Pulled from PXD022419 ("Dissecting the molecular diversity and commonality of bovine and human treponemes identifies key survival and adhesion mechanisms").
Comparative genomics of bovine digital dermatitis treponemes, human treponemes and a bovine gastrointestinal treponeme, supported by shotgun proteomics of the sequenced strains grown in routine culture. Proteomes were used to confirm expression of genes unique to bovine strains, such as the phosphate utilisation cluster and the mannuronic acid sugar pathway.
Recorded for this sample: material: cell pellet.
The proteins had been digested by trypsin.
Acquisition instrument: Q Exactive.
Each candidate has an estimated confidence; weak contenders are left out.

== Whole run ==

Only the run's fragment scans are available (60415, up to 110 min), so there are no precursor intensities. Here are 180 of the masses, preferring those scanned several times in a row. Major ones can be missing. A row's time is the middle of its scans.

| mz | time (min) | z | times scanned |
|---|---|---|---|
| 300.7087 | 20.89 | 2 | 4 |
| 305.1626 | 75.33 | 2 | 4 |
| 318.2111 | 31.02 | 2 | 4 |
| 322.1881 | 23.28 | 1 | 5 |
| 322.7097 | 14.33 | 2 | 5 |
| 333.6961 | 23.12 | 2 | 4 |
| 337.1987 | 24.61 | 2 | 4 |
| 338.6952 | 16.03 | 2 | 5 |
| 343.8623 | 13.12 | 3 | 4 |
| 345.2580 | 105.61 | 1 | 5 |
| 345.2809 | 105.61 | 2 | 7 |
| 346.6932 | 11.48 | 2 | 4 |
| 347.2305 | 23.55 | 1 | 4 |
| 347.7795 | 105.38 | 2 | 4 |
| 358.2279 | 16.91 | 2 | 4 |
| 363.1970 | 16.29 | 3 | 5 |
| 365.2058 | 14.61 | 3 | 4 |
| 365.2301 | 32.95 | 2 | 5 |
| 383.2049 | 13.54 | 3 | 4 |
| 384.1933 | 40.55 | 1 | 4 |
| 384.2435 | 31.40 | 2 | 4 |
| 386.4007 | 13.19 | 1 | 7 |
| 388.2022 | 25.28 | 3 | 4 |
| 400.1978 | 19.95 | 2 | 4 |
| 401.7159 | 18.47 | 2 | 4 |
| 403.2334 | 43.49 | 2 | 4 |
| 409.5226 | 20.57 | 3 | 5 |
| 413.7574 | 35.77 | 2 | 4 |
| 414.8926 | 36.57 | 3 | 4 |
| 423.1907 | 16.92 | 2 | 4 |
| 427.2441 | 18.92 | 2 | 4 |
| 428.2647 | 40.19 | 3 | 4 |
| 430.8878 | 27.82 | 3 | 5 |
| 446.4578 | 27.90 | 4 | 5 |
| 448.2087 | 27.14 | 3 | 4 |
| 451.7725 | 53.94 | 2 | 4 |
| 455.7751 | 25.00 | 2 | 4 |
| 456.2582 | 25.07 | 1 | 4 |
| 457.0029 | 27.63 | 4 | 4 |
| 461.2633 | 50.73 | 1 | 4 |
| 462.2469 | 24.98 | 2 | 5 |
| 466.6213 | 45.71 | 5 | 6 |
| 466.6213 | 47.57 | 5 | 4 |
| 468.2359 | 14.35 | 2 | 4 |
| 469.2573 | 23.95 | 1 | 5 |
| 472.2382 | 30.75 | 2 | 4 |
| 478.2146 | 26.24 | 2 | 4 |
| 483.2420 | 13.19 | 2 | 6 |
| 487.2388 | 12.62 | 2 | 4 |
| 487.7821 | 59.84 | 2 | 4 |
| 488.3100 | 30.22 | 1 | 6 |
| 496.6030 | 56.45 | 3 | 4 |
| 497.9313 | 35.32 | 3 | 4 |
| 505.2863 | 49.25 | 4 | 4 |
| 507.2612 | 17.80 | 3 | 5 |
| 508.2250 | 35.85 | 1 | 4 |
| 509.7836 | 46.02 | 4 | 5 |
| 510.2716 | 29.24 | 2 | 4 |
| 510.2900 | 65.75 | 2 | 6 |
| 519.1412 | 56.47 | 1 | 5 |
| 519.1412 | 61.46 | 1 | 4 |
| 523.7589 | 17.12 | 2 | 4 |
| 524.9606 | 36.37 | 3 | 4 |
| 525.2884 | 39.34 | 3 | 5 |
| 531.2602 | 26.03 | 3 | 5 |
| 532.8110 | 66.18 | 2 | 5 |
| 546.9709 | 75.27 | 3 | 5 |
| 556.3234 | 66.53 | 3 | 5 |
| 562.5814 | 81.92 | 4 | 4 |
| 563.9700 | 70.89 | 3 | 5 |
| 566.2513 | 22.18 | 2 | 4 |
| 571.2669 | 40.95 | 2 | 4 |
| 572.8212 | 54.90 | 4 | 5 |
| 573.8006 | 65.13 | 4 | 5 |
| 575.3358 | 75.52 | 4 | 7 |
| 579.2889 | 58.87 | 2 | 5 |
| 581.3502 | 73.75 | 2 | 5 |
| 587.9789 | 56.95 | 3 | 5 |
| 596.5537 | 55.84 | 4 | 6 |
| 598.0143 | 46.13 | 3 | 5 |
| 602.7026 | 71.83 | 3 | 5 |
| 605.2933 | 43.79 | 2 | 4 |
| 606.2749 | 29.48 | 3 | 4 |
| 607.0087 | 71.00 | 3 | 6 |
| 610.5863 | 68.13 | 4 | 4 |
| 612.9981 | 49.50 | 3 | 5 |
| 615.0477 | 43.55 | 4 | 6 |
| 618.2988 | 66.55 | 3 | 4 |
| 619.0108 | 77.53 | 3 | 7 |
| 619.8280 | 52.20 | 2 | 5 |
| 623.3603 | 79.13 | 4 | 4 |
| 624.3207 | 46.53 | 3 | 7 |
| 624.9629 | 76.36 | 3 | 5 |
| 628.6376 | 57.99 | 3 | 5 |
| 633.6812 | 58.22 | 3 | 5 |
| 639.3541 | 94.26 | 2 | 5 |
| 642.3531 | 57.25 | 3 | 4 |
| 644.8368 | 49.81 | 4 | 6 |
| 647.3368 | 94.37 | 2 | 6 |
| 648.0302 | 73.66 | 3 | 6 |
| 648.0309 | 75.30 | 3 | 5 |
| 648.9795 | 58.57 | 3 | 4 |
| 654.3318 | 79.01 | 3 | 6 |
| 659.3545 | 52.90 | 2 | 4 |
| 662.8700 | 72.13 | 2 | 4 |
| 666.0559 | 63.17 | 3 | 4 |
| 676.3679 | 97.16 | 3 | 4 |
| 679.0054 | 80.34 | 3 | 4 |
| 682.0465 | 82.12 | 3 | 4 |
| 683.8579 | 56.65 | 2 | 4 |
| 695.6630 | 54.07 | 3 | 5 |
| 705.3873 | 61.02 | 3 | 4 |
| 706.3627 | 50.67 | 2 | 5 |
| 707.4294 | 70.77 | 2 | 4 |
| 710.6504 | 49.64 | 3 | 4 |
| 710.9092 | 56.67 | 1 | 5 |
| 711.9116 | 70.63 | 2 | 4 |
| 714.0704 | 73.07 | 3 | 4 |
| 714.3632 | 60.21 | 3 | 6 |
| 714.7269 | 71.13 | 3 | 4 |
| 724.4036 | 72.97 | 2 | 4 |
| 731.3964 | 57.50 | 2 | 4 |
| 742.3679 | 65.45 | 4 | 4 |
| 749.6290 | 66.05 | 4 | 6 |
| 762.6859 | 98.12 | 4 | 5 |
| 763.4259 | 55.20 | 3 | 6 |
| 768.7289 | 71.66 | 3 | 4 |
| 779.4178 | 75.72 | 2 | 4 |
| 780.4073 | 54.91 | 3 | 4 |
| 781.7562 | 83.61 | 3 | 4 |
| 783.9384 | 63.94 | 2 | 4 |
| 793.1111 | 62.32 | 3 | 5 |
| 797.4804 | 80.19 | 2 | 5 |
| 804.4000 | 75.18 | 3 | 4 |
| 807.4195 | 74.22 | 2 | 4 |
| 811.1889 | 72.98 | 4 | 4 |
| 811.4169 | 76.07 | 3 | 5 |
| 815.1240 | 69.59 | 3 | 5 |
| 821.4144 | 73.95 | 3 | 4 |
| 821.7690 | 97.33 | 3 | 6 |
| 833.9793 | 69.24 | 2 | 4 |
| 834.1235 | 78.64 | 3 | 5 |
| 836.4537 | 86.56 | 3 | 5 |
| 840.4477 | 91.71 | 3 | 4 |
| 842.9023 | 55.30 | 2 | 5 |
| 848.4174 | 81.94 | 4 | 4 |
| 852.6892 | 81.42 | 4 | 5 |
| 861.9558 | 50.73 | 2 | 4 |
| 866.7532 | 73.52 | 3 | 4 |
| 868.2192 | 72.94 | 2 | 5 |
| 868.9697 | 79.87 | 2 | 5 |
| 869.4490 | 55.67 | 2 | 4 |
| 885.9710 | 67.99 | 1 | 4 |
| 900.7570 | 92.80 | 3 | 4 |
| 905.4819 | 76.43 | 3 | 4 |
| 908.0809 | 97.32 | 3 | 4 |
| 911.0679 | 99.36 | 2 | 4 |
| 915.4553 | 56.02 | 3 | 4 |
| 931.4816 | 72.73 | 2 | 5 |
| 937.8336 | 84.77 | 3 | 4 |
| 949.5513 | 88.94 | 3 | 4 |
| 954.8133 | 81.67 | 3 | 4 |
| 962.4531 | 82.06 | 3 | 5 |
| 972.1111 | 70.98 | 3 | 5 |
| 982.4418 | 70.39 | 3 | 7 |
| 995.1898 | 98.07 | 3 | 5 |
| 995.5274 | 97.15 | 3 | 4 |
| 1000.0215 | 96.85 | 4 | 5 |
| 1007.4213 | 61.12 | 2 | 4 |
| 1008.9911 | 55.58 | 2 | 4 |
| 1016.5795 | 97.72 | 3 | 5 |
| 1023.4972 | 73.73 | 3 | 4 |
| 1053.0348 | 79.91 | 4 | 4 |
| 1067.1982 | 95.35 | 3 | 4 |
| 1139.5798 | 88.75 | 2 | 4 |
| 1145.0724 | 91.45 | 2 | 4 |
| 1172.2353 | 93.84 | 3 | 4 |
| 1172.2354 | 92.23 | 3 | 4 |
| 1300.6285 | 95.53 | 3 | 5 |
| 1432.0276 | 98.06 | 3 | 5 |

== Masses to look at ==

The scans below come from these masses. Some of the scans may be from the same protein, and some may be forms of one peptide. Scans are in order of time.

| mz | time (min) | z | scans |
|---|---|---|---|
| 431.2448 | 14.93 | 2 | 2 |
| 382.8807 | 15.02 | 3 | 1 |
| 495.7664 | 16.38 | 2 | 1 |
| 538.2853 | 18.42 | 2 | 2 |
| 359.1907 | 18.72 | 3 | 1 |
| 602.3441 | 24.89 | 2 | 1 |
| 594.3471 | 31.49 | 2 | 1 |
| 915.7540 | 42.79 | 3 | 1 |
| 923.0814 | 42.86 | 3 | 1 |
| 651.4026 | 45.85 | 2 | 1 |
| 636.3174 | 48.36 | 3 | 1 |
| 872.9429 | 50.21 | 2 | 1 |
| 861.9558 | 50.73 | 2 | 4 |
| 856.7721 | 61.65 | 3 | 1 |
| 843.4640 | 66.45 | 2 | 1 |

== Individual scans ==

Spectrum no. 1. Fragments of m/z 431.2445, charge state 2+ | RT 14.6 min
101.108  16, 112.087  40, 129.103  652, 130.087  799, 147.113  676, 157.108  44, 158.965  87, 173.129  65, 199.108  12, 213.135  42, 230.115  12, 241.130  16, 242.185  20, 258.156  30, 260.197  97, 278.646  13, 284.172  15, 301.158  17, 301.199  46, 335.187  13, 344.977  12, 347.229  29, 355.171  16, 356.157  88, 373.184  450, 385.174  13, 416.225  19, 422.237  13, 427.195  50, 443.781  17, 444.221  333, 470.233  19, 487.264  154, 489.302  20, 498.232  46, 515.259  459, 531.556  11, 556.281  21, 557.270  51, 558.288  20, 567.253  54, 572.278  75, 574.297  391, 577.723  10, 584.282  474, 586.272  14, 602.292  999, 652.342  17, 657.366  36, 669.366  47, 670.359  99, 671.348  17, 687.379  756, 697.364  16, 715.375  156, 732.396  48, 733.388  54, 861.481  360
Interpreted peaks:
147.113 → y1
260.197 → y2
347.229 → y3
489.302 → y5
258.156 → b2
373.184 → b3
444.221 → b4
515.259 → b5
602.292 → b6
715.375 → b7
129.103 → y1-H2O
130.087 → y1-NH3
242.185 → y2-H2O
241.130 → b2-NH3
355.171 → b3-H2O
356.157 → b3-NH3
427.195 → b4-NH3
498.232 → b5-NH3
584.282 → b6-H2O
697.364 → b7-H2O
416.225 → a4
487.264 → a5
574.297 → a6
687.379 → a7
422.237 → precursor-H2O²⁺
861.481 → precursor
230.115 → int. AAS
101.108 → imm(K)
112.087 → imm(R-NH3)
First choice: RTDAASLK 99%
From: Large ribosomal subunit protein bL9 (rplI, A0A0B7GV99, Treponema phagedenis)

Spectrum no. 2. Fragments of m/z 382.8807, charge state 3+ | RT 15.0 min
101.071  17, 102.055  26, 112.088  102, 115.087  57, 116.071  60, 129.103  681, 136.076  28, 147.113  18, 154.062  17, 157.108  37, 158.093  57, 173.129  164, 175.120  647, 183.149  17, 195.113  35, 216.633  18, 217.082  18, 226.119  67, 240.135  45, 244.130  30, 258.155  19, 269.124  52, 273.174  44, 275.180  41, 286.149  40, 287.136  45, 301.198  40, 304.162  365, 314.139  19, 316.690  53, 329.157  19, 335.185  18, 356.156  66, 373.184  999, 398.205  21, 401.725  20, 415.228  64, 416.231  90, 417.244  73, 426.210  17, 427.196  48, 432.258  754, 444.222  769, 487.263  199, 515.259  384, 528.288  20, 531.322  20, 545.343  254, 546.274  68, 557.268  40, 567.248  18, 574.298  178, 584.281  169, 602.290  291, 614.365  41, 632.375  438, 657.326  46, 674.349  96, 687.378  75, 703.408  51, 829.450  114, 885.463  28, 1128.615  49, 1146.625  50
Relative to scan 1, this peptide measures about 285.15 Da heavier. Recurring here: scan 1's b2, b3, b4, b5 and b6. Moved by the same mass: that scan's y1 to 432.258 (y3 here), y2 to 545.343 (y4 here), y3 to 632.375 (y5 here).
Interpreted peaks:
175.120 → y1
304.162 → y2
432.258 → y3
216.633 → y3²⁺
545.343 → y4
273.174 → y4²⁺
632.375 → y5
316.690 → y5²⁺
703.408 → y6
258.155 → b2
373.184 → b3
444.222 → b4
515.259 → b5
602.290 → b6
157.108 → y1-H2O
158.093 → y1-NH3
286.149 → y2-H2O
287.136 → y2-NH3
415.228 → y3-NH3
614.365 → y5-H2O
356.156 → b3-NH3
426.210 → b4-H2O
427.196 → b4-NH3
584.281 → b6-H2O
487.263 → a5
574.298 → a6
1146.625 → precursor
217.082 → int. TD
102.055 → imm(E)
112.088 → imm(R-NH3)
First choice: RTDAASLKER 99%
From: Large ribosomal subunit protein bL9 (rplI, A0A0B7GV99, Treponema phagedenis)

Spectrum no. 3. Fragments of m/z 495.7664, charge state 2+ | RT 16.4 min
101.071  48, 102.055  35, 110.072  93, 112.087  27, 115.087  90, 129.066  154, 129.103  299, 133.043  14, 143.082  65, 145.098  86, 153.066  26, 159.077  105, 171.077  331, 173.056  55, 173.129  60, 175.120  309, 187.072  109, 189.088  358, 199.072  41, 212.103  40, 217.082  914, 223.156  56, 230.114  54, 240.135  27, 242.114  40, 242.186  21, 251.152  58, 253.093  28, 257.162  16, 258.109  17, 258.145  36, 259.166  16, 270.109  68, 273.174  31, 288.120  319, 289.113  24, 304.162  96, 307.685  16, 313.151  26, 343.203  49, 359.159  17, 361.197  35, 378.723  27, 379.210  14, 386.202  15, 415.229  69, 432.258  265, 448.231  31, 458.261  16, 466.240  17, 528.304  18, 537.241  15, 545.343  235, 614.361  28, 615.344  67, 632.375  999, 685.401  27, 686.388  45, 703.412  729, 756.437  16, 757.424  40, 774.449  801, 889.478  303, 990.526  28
Relative to scan 2, the neutral mass is about 156.10 Da lighter. The peaks in common include that scan's y1, y2, y3, y4, y4²⁺, y5 and y6. Shifted by that mass: that scan's b3 to 217.082 (b2 here), b4 to 288.120 (b3 here), b5 to 359.159 (b4 here).
Interpreted peaks:
175.120 → y1
304.162 → y2
432.258 → y3
545.343 → y4
273.174 → y4²⁺
632.375 → y5
703.412 → y6
774.449 → y7
889.478 → y8
217.082 → b2
288.120 → b3
359.159 → b4
415.229 → y3-NH3
614.361 → y5-H2O
615.344 → y5-NH3
307.685 → y5-H2O²⁺
685.401 → y6-H2O
686.388 → y6-NH3
343.203 → y6-H2O²⁺
756.437 → y7-H2O
757.424 → y7-NH3
378.723 → y7-H2O²⁺
199.072 → b2-H2O
270.109 → b3-H2O
189.088 → a2
990.526 → precursor
115.087 → int. AA-CO
143.082 → int. AA
159.077 → int. AS
187.072 → int. DA
212.103 → int. AAS-H2O
230.114 → int. AAS
240.135 → int. KE-H2O
242.186 → int. LK
258.109 → int. DAA
258.145 → int. KE
458.261 → int. SLKE
102.055 → imm(E)
112.087 → imm(R-NH3)
First choice: TDAASLKER 99%
From: Large ribosomal subunit protein bL9 (rplI, A0A0B7GV99, Treponema phagedenis)

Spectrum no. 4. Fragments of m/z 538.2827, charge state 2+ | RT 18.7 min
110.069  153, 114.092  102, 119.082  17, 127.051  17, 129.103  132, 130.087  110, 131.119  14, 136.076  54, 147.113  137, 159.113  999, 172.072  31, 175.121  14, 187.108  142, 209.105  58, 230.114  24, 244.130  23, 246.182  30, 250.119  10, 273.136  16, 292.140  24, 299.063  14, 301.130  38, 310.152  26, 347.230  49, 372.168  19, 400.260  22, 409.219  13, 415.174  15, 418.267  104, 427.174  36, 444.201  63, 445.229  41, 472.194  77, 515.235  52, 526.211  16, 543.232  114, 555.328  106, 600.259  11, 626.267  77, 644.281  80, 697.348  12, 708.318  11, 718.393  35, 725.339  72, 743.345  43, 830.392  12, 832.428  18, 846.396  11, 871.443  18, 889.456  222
Interpreted peaks:
147.113 → y1
246.182 → y2
347.230 → y3
418.267 → y4
555.328 → y5
718.393 → y6
832.428 → y7
889.456 → y8
445.229 → y8²⁺
187.108 → b2
244.130 → b3
129.103 → y1-H2O
130.087 → y1-NH3
400.260 → y4-H2O
871.443 → y8-H2O
159.113 → a2
172.072 → int. GN
209.105 → int. HA
273.136 → int. YH-CO
292.140 → int. HAT-H2O
301.130 → int. YH
310.152 → int. HAT
372.168 → int. YHA
409.219 → int. HATV
415.174 → int. NYH
472.194 → int. GNYH
110.069 → imm(H)
136.076 → imm(Y)
First choice: SVGNYHATVK 99%
From: Large ribosomal subunit protein bL9 (rplI, A0A0B7GV99, Treponema phagedenis)

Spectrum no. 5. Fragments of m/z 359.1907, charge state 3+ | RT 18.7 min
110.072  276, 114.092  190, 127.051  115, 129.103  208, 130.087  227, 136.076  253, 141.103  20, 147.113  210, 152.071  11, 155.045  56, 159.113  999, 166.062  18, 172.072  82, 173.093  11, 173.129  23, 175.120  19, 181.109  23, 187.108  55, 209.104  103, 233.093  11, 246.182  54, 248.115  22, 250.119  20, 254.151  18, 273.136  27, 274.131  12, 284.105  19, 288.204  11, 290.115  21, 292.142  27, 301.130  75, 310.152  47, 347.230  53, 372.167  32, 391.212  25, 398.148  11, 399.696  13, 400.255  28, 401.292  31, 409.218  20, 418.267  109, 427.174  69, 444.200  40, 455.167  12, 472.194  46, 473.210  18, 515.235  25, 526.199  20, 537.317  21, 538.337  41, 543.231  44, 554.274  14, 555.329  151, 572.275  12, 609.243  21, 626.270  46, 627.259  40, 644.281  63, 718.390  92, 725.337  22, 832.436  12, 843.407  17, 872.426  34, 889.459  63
Same neutral mass as scan 4, at another charge and at about the same time. Recurring here: scan 4's y1, y2, y3, y4, y5, y6, y7 and y8.
Interpreted peaks:
147.113 → y1
246.182 → y2
347.230 → y3
418.267 → y4
555.329 → y5
718.390 → y6
832.436 → y7
889.459 → y8
187.108 → b2
129.103 → y1-H2O
130.087 → y1-NH3
400.255 → y4-H2O
537.317 → y5-H2O
872.426 → y8-NH3
159.113 → a2
172.072 → int. GN
173.093 → int. AT
181.109 → int. HA-CO
209.104 → int. HA
273.136 → int. YH-CO
292.142 → int. HAT-H2O
301.130 → int. YH
310.152 → int. HAT
372.167 → int. YHA
409.218 → int. HATV
472.194 → int. GNYH
110.072 → imm(H)
136.076 → imm(Y)
First choice: SVGNYHATVK 99%
From: Large ribosomal subunit protein bL9 (rplI, A0A0B7GV99, Treponema phagedenis)

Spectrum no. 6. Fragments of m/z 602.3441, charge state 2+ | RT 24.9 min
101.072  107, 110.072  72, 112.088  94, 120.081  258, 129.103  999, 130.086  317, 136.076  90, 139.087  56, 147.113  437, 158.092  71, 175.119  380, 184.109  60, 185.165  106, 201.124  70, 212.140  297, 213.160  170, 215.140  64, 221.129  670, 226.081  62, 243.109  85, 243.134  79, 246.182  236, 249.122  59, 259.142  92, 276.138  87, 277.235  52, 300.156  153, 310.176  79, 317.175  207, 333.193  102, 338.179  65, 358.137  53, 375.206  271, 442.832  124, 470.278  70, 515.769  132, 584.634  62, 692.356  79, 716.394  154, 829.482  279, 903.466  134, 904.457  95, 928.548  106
Interpreted peaks:
147.113 → y1
246.182 → y2
716.394 → y6
829.482 → y7
928.548 → y8
276.138 → b2
375.206 → b3
129.103 → y1-H2O
130.086 → y1-NH3
212.140 → b2-CH4SO
470.278 → b4-H2O
358.137 → int. NQD
101.072 → imm(Q)
First choice: M[+15.9949]KVILNQDVK 99%
From: Large ribosomal subunit protein bL9 (rplI, A0A0B7GV99, Treponema phagedenis)

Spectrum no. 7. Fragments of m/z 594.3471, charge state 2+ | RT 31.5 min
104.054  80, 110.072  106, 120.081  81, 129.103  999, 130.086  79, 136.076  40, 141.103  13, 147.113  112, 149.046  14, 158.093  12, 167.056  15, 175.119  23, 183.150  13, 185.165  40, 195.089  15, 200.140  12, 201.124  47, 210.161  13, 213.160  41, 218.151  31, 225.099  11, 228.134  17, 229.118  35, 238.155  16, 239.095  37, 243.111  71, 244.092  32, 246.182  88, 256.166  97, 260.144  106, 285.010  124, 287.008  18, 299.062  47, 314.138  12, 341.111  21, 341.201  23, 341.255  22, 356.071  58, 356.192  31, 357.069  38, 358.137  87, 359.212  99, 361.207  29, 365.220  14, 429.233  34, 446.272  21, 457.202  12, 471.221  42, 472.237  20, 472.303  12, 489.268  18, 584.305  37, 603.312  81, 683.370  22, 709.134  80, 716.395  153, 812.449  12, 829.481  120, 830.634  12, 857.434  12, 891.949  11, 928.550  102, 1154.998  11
Relative to scan 6, this peptide measures about 15.99 Da lighter. Shared peaks include that scan's y1, y2, y6, y7 and y8. Moved by the same mass: that scan's b2 to 260.144, b3 to 359.212.
Interpreted peaks:
147.113 → y1
246.182 → y2
361.207 → y3
489.268 → y4
603.312 → y5
716.395 → y6
829.481 → y7
928.550 → y8
260.144 → b2
359.212 → b3
129.103 → y1-H2O
130.086 → y1-NH3
472.237 → y4-NH3
812.449 → y7-NH3
341.201 → b3-H2O
341.255 → int. KVI
356.192 → int. LNQ
358.137 → int. NQD
457.202 → int. NQDV
471.221 → int. LNQD
104.054 → imm(M)
First choice: MKVILNQDVK 99%
From: Large ribosomal subunit protein bL9 (rplI, A0A0B7GV99, Treponema phagedenis)

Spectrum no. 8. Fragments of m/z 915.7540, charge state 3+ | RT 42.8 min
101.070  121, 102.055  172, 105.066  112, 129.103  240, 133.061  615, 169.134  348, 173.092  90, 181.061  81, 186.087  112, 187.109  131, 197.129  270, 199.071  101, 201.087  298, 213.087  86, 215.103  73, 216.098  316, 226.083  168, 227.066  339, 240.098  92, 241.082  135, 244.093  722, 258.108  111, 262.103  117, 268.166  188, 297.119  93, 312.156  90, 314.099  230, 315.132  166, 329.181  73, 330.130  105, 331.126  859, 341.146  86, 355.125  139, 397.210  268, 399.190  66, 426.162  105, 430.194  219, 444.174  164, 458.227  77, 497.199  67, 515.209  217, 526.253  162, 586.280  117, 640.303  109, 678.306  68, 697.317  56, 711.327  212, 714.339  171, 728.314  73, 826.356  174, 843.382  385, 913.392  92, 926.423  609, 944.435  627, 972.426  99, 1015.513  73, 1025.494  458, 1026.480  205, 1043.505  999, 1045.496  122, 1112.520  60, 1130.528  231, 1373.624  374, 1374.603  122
Interpreted peaks:
133.061 → y1
262.103 → y2
972.426 → y9
329.181 → b3
458.227 → b4
586.280 → b5
714.339 → b6
843.382 → b7
944.435 → b8
1043.505 → b9
1130.528 → b10
1373.624 → b12
244.093 → y2-H2O
315.132 → y3-H2O
312.156 → b3-NH3
697.317 → b6-NH3
826.356 → b7-NH3
926.423 → b8-H2O
1025.494 → b9-H2O
1026.480 → b9-NH3
1112.520 → b10-H2O
678.306 → b12-H2O²⁺
169.134 → int. PV-CO
173.092 → int. AE-CO
186.087 → int. NA
187.109 → int. VS
197.129 → int. PV
201.087 → int. AE
213.087 → int. DP
215.103 → int. DV
216.098 → int. SQ
240.098 → int. EQ-H2O
258.108 → int. EQ
268.166 → int. PVA
330.130 → int. AEE
331.126 → int. SQD
397.210 → int. PVAE
399.190 → int. VSDP
430.194 → int. VSQD
444.174 → int. AEEN
515.209 → int. EEQQ
526.253 → int. PVAEE
101.070 → imm(Q)
102.055 → imm(E)
First choice: KAEEQQETVSQDVVSDPVAEENAEN 99%
From: Large ribosomal subunit protein bL9 (rplI, A0A0B7GV99, Treponema phagedenis)

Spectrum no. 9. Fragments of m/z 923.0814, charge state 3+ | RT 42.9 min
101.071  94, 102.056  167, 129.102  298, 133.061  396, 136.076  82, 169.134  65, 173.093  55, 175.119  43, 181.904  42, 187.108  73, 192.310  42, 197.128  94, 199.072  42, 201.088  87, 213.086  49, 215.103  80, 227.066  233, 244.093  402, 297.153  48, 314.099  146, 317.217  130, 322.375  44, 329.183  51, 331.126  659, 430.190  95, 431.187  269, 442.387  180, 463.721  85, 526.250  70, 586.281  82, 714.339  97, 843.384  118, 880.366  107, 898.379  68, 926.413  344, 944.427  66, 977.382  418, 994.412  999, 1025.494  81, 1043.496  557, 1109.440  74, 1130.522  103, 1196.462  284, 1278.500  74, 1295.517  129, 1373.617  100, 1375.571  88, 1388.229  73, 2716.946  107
Compared with scan 8, this peptide measures about 21.98 Da heavier. The peaks in common include that scan's b5, b6, b7, b8, b9, b10, b12 and y1. Moved by the same mass: scan 8's y9 to 994.412.
Interpreted peaks:
133.061 → y1
994.412 → y9
1109.440 → y10
1196.462 → y11
1295.517 → y12
329.183 → b3
586.281 → b5
714.339 → b6
843.384 → b7
944.427 → b8
1043.496 → b9
1130.522 → b10
1373.617 → b12
244.093 → y2-H2O
977.382 → y9-NH3
1278.500 → y12-NH3
926.413 → b8-H2O
463.721 → b8-H2O²⁺
1025.494 → b9-H2O
169.134 → int. PV-CO
173.093 → int. AE-CO
187.108 → int. VS
197.128 → int. PV
201.088 → int. AE
213.086 → int. DP
215.103 → int. DV
331.126 → int. SQD
430.190 → int. VSQD
101.071 → imm(Q)
102.056 → imm(E)
First choice: KAEEQQETVSQDVVSDPVAEENAEN plus a sodium ion in place of a proton (+21.982 Da), site not determined 90%
From: Large ribosomal subunit protein bL9 (rplI, A0A0B7GV99, Treponema phagedenis)

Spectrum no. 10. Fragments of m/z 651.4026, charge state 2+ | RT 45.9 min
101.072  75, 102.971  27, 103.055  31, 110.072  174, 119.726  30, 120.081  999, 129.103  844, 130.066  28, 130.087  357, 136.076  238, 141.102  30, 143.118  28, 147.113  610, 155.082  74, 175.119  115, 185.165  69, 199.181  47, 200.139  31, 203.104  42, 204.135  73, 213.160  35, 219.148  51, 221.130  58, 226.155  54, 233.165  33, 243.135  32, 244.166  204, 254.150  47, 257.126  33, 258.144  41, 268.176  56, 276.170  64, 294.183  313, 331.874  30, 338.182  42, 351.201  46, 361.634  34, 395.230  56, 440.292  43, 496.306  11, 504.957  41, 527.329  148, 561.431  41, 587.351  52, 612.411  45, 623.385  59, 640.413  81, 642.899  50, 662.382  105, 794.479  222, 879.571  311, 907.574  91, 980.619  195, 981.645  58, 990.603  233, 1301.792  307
Interpreted peaks:
147.113 → y1
294.183 → y2
395.230 → y3
662.382 → y6
587.351 → y10²⁺
527.329 → b4
640.413 → b5
794.479 → b7
907.574 → b8
129.103 → y1-H2O
130.087 → y1-NH3
276.170 → y2-H2O
268.176 → b2-NH3
623.385 → b5-NH3
990.603 → b9-H2O
496.306 → b9-NH3²⁺
879.571 → a8
642.899 → precursor-NH3²⁺
1301.792 → precursor
155.082 → int. PG
243.135 → int. IE
120.081 → imm(F)
First choice: KRIEIPGLTFK 90%; alternatively KRIELPGLTFK 10%
Mass alone cannot separate the I and L versions.
From: Large ribosomal subunit protein bL9 (rplI, A0A0B7GV99, Treponema phagedenis)

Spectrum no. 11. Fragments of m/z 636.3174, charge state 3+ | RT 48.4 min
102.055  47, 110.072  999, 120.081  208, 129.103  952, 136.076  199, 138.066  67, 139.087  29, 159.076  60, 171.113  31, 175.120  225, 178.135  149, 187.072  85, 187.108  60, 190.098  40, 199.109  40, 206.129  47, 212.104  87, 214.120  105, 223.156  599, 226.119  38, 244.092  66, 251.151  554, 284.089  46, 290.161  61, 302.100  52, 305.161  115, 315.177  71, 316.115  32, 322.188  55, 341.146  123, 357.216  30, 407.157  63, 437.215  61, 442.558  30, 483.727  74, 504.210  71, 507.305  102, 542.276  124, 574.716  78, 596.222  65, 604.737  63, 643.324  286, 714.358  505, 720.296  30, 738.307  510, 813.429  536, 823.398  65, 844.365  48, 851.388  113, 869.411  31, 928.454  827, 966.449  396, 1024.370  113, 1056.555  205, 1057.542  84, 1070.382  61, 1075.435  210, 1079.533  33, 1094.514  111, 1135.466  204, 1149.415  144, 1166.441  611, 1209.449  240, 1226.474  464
Interpreted peaks:
175.120 → y1
322.188 → y2
542.276 → y4
643.324 → y5
714.358 → y6
813.429 → y7
928.454 → y8
1056.555 → y9
251.151 → b2
437.215 → b4
738.307 → b7
851.388 → b8
1094.514 → b10
305.161 → y2-NH3
290.161 → b3-H2O
720.296 → b7-H2O
223.156 → a2
823.398 → a8
159.076 → int. TG
171.113 → int. LG
187.072 → int. GE
284.089 → int. EGD-H2O
302.100 → int. EGD
316.115 → int. GEE
357.216 → int. DIK
102.055 → imm(E)
110.072 → imm(H)
120.081 → imm(F)
136.076 → imm(Y)
First choice: HLGEEGDIKDVATGYFR 99%
From: Large ribosomal subunit protein bL9 (rplI, A0A0B7GV99, Treponema phagedenis)

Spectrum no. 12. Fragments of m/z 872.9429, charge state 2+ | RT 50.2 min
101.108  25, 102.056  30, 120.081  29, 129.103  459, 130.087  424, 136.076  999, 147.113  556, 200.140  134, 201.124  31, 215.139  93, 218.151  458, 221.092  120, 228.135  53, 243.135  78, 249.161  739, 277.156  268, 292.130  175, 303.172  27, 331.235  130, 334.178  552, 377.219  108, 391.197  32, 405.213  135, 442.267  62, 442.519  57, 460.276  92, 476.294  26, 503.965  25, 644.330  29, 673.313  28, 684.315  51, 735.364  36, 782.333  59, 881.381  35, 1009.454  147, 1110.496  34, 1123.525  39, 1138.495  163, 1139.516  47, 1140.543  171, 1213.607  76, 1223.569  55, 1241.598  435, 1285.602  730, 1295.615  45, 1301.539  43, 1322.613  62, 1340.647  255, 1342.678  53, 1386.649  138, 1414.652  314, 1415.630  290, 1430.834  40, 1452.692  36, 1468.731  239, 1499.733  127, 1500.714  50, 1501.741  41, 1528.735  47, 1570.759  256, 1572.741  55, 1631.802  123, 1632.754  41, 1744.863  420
Interpreted peaks:
147.113 → y1
218.151 → y2
331.235 → y3
460.276 → y4
684.315 → y6
1140.543 → y10
1241.598 → y11
1468.731 → y14
1631.802 → y15
277.156 → b2
334.178 → b3
405.213 → b4
1285.602 → b12
1414.652 → b13
129.103 → y1-H2O
130.087 → y1-NH3
200.140 → y2-H2O
201.124 → y2-NH3
442.267 → y4-H2O
1123.525 → y10-NH3
249.161 → a2
377.219 → a4
1386.649 → a13
215.139 → int. TL
221.092 → int. YG
228.135 → int. GAV
243.135 → int. EL
292.130 → int. YGA
391.197 → int. YGAV
101.108 → imm(K)
102.056 → imm(E)
136.076 → imm(Y)
First choice: LYGAVTNQTLSDELAK with a sodium ion in place of a proton (+21.982 Da) (unlocalised) 90%
From: Large ribosomal subunit protein bL9 (rplI, A0A0B7GV99, Treponema phagedenis)

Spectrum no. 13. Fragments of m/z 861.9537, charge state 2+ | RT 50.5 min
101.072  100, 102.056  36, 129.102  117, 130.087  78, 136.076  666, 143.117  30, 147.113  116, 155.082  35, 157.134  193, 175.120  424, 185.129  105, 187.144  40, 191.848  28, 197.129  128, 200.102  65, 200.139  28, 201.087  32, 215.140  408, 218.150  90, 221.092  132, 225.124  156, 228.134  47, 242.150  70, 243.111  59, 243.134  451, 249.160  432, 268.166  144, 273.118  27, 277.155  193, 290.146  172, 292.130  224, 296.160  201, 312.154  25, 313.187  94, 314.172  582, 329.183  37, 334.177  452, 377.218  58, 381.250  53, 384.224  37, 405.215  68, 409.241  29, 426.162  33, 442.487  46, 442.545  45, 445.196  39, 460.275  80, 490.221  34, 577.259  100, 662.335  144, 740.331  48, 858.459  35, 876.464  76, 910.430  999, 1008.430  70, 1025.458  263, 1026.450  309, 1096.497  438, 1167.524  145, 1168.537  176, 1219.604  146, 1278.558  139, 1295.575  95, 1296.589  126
Compared with scan 12, the neutral mass is about 21.98 Da lighter. Recurring here: that scan's b2, b3, b4, y1, y2 and y4. Shifted by that mass: that scan's y6 to 662.335, y11 to 1219.604.
Interpreted peaks:
147.113 → y1
218.150 → y2
460.275 → y4
662.335 → y6
876.464 → y8
1219.604 → y11
277.155 → b2
334.177 → b3
405.215 → b4
129.102 → y1-H2O
130.087 → y1-NH3
200.139 → y2-H2O
858.459 → y8-H2O
249.160 → a2
377.218 → a4
228.134 → int. GAV
292.130 → int. YGA
296.160 → int. ELA-H2O
314.172 → int. ELA
329.183 → int. GAVT
445.196 → int. LSDE
101.072 → imm(Q)
102.056 → imm(E)
136.076 → imm(Y)
First choice: LYGAVTNQTLSDELAK 99%
From: Large ribosomal subunit protein bL9 (rplI, A0A0B7GV99, Treponema phagedenis)

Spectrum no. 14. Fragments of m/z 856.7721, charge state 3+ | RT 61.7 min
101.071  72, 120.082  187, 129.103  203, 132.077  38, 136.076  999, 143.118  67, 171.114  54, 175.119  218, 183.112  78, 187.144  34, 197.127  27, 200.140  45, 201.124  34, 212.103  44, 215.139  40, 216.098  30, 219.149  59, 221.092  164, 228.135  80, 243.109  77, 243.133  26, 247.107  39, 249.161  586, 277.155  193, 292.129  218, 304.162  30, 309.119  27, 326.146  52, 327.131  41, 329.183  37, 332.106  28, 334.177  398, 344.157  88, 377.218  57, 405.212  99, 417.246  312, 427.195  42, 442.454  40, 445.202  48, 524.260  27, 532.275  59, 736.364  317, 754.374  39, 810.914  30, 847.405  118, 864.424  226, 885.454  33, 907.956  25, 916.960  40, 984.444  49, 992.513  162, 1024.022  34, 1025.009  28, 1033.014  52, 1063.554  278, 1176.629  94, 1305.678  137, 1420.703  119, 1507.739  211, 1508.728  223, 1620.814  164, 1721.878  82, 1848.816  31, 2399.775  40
Relative to scan 13, the neutral mass is about 845.40 Da heavier. Shared peaks include that scan's b2, b3 and b4. Shifted by that mass: that scan's y1 to 992.513 (y8 here), y2 to 1063.554 (y9 here), y4 to 1305.678 (y11 here), y6 to 1507.739 (y13 here), y8 to 1721.878 (y15 here).
Interpreted peaks:
175.119 → y1
304.162 → y2
417.246 → y3
532.275 → y4
736.364 → y6
864.424 → y7
992.513 → y8
1063.554 → y9
1176.629 → y10
1305.678 → y11
1420.703 → y12
1507.739 → y13
754.374 → y13²⁺
1620.814 → y14
810.914 → y14²⁺
1721.878 → y15
1033.014 → y18²⁺
277.155 → b2
334.177 → b3
405.212 → b4
847.405 → y7-NH3
1024.022 → y18-H2O²⁺
249.161 → a2
377.218 → a4
143.118 → int. AV-CO
171.114 → int. AV
183.112 → int. VT-H2O
187.144 → int. TL-CO
197.127 → int. TL-H2O
200.140 → int. AK
201.124 → int. VT
215.139 → int. TL
216.098 → int. TN
221.092 → int. YG
228.135 → int. GAV
243.109 → int. NQ
243.133 → int. EL
292.129 → int. YGA
326.146 → int. TNQ-H2O
329.183 → int. GAVT
344.157 → int. TNQ
445.202 → int. TNQT
101.071 → imm(Q)
120.082 → imm(F)
136.076 → imm(Y)
First choice: LYGAVTNQTLSDELAKQGFDIER 99%
From: Large ribosomal subunit protein bL9 (rplI, A0A0B7GV99, Treponema phagedenis)

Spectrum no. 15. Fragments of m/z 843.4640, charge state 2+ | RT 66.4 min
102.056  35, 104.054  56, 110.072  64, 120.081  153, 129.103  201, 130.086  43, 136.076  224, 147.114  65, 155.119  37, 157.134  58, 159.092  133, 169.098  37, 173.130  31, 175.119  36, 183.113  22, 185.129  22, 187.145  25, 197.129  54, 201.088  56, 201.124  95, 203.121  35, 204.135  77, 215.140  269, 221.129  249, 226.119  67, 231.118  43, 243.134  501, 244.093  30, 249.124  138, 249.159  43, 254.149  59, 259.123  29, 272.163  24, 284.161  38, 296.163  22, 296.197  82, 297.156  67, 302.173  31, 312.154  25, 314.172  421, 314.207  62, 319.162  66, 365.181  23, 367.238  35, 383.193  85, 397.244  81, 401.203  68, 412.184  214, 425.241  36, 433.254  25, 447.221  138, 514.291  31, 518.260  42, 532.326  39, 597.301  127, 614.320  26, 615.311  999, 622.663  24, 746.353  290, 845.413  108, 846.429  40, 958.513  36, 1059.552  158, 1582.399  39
Interpreted peaks:
147.114 → y1
204.135 → y2
319.162 → y3
447.221 → y5
518.260 → y6
615.311 → y7
746.353 → y8
845.413 → y9
958.513 → y10
1059.552 → y11
243.134 → b2
314.172 → b3
514.291 → b5
129.103 → y1-H2O
130.086 → y1-NH3
296.163 → b3-H2O
215.140 → a2
157.134 → int. AL-CO
169.098 → int. PA
173.130 → int. LS-CO
183.113 → int. LS-H2O
185.129 → int. AL
201.088 → int. EA
201.124 → int. LS
203.121 → int. VM-CO
226.119 → int. PAG
231.118 → int. VM
244.093 → int. GAN[+0.9840]
254.149 → int. ALS-H2O
272.163 → int. ALS
284.161 → int. SIT-H2O
296.197 → int. LSI-H2O
297.156 → int. PAGA
302.173 → int. SIT
314.207 → int. LSI
401.203 → int. EALS
412.184 → int. PAGAN[+0.9840]
102.056 → imm(E)
104.054 → imm(M)
First choice: LEALSITIVMPAGAN[+0.9840]GK 95%
From: Large ribosomal subunit protein bL9 (rplI, A0A0B7GV99, Treponema phagedenis)

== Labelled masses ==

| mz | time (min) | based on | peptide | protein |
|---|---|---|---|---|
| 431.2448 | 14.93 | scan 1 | RTDAASLK | rplI |
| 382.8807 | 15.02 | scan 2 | RTDAASLKER | rplI |
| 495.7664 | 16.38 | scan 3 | TDAASLKER | rplI |
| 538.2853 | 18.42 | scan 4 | SVGNYHATVK | rplI |
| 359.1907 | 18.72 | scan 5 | SVGNYHATVK | rplI |
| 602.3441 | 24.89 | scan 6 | M[+15.9949]KVILNQDVK | rplI |
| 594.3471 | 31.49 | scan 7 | MKVILNQDVK | rplI |
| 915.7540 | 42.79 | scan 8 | KAEEQQETVSQDVVSDPVAEENAEN | rplI |
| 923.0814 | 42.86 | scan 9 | KAEEQQETVSQDVVSDPVAEENAEN + a sodium ion in place of a proton (+21.982 Da) (site open) | rplI |
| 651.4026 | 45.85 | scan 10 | KRIEIPGLTFK | rplI |
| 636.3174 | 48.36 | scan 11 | HLGEEGDIKDVATGYFR | rplI |
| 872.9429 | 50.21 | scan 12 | LYGAVTNQTLSDELAK with a sodium ion in place of a proton (+21.982 Da) (unlocalised) | rplI |
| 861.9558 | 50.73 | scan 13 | LYGAVTNQTLSDELAK | rplI |
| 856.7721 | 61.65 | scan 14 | LYGAVTNQTLSDELAKQGFDIER | rplI |
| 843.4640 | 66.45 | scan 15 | LEALSITIVMPAGAN[+0.9840]GK | rplI |

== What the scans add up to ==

- Scans 1, 2, 3, 4, 5, 6, 7, 8, 9, 10, 11, 12, 13, 14 and 15: 11 peptides of Large ribosomal subunit protein bL9 (rplI, A0A0B7GV99, Treponema phagedenis). These scans cover residues 1-27, 62-132 and 171-195 of its 195 residues.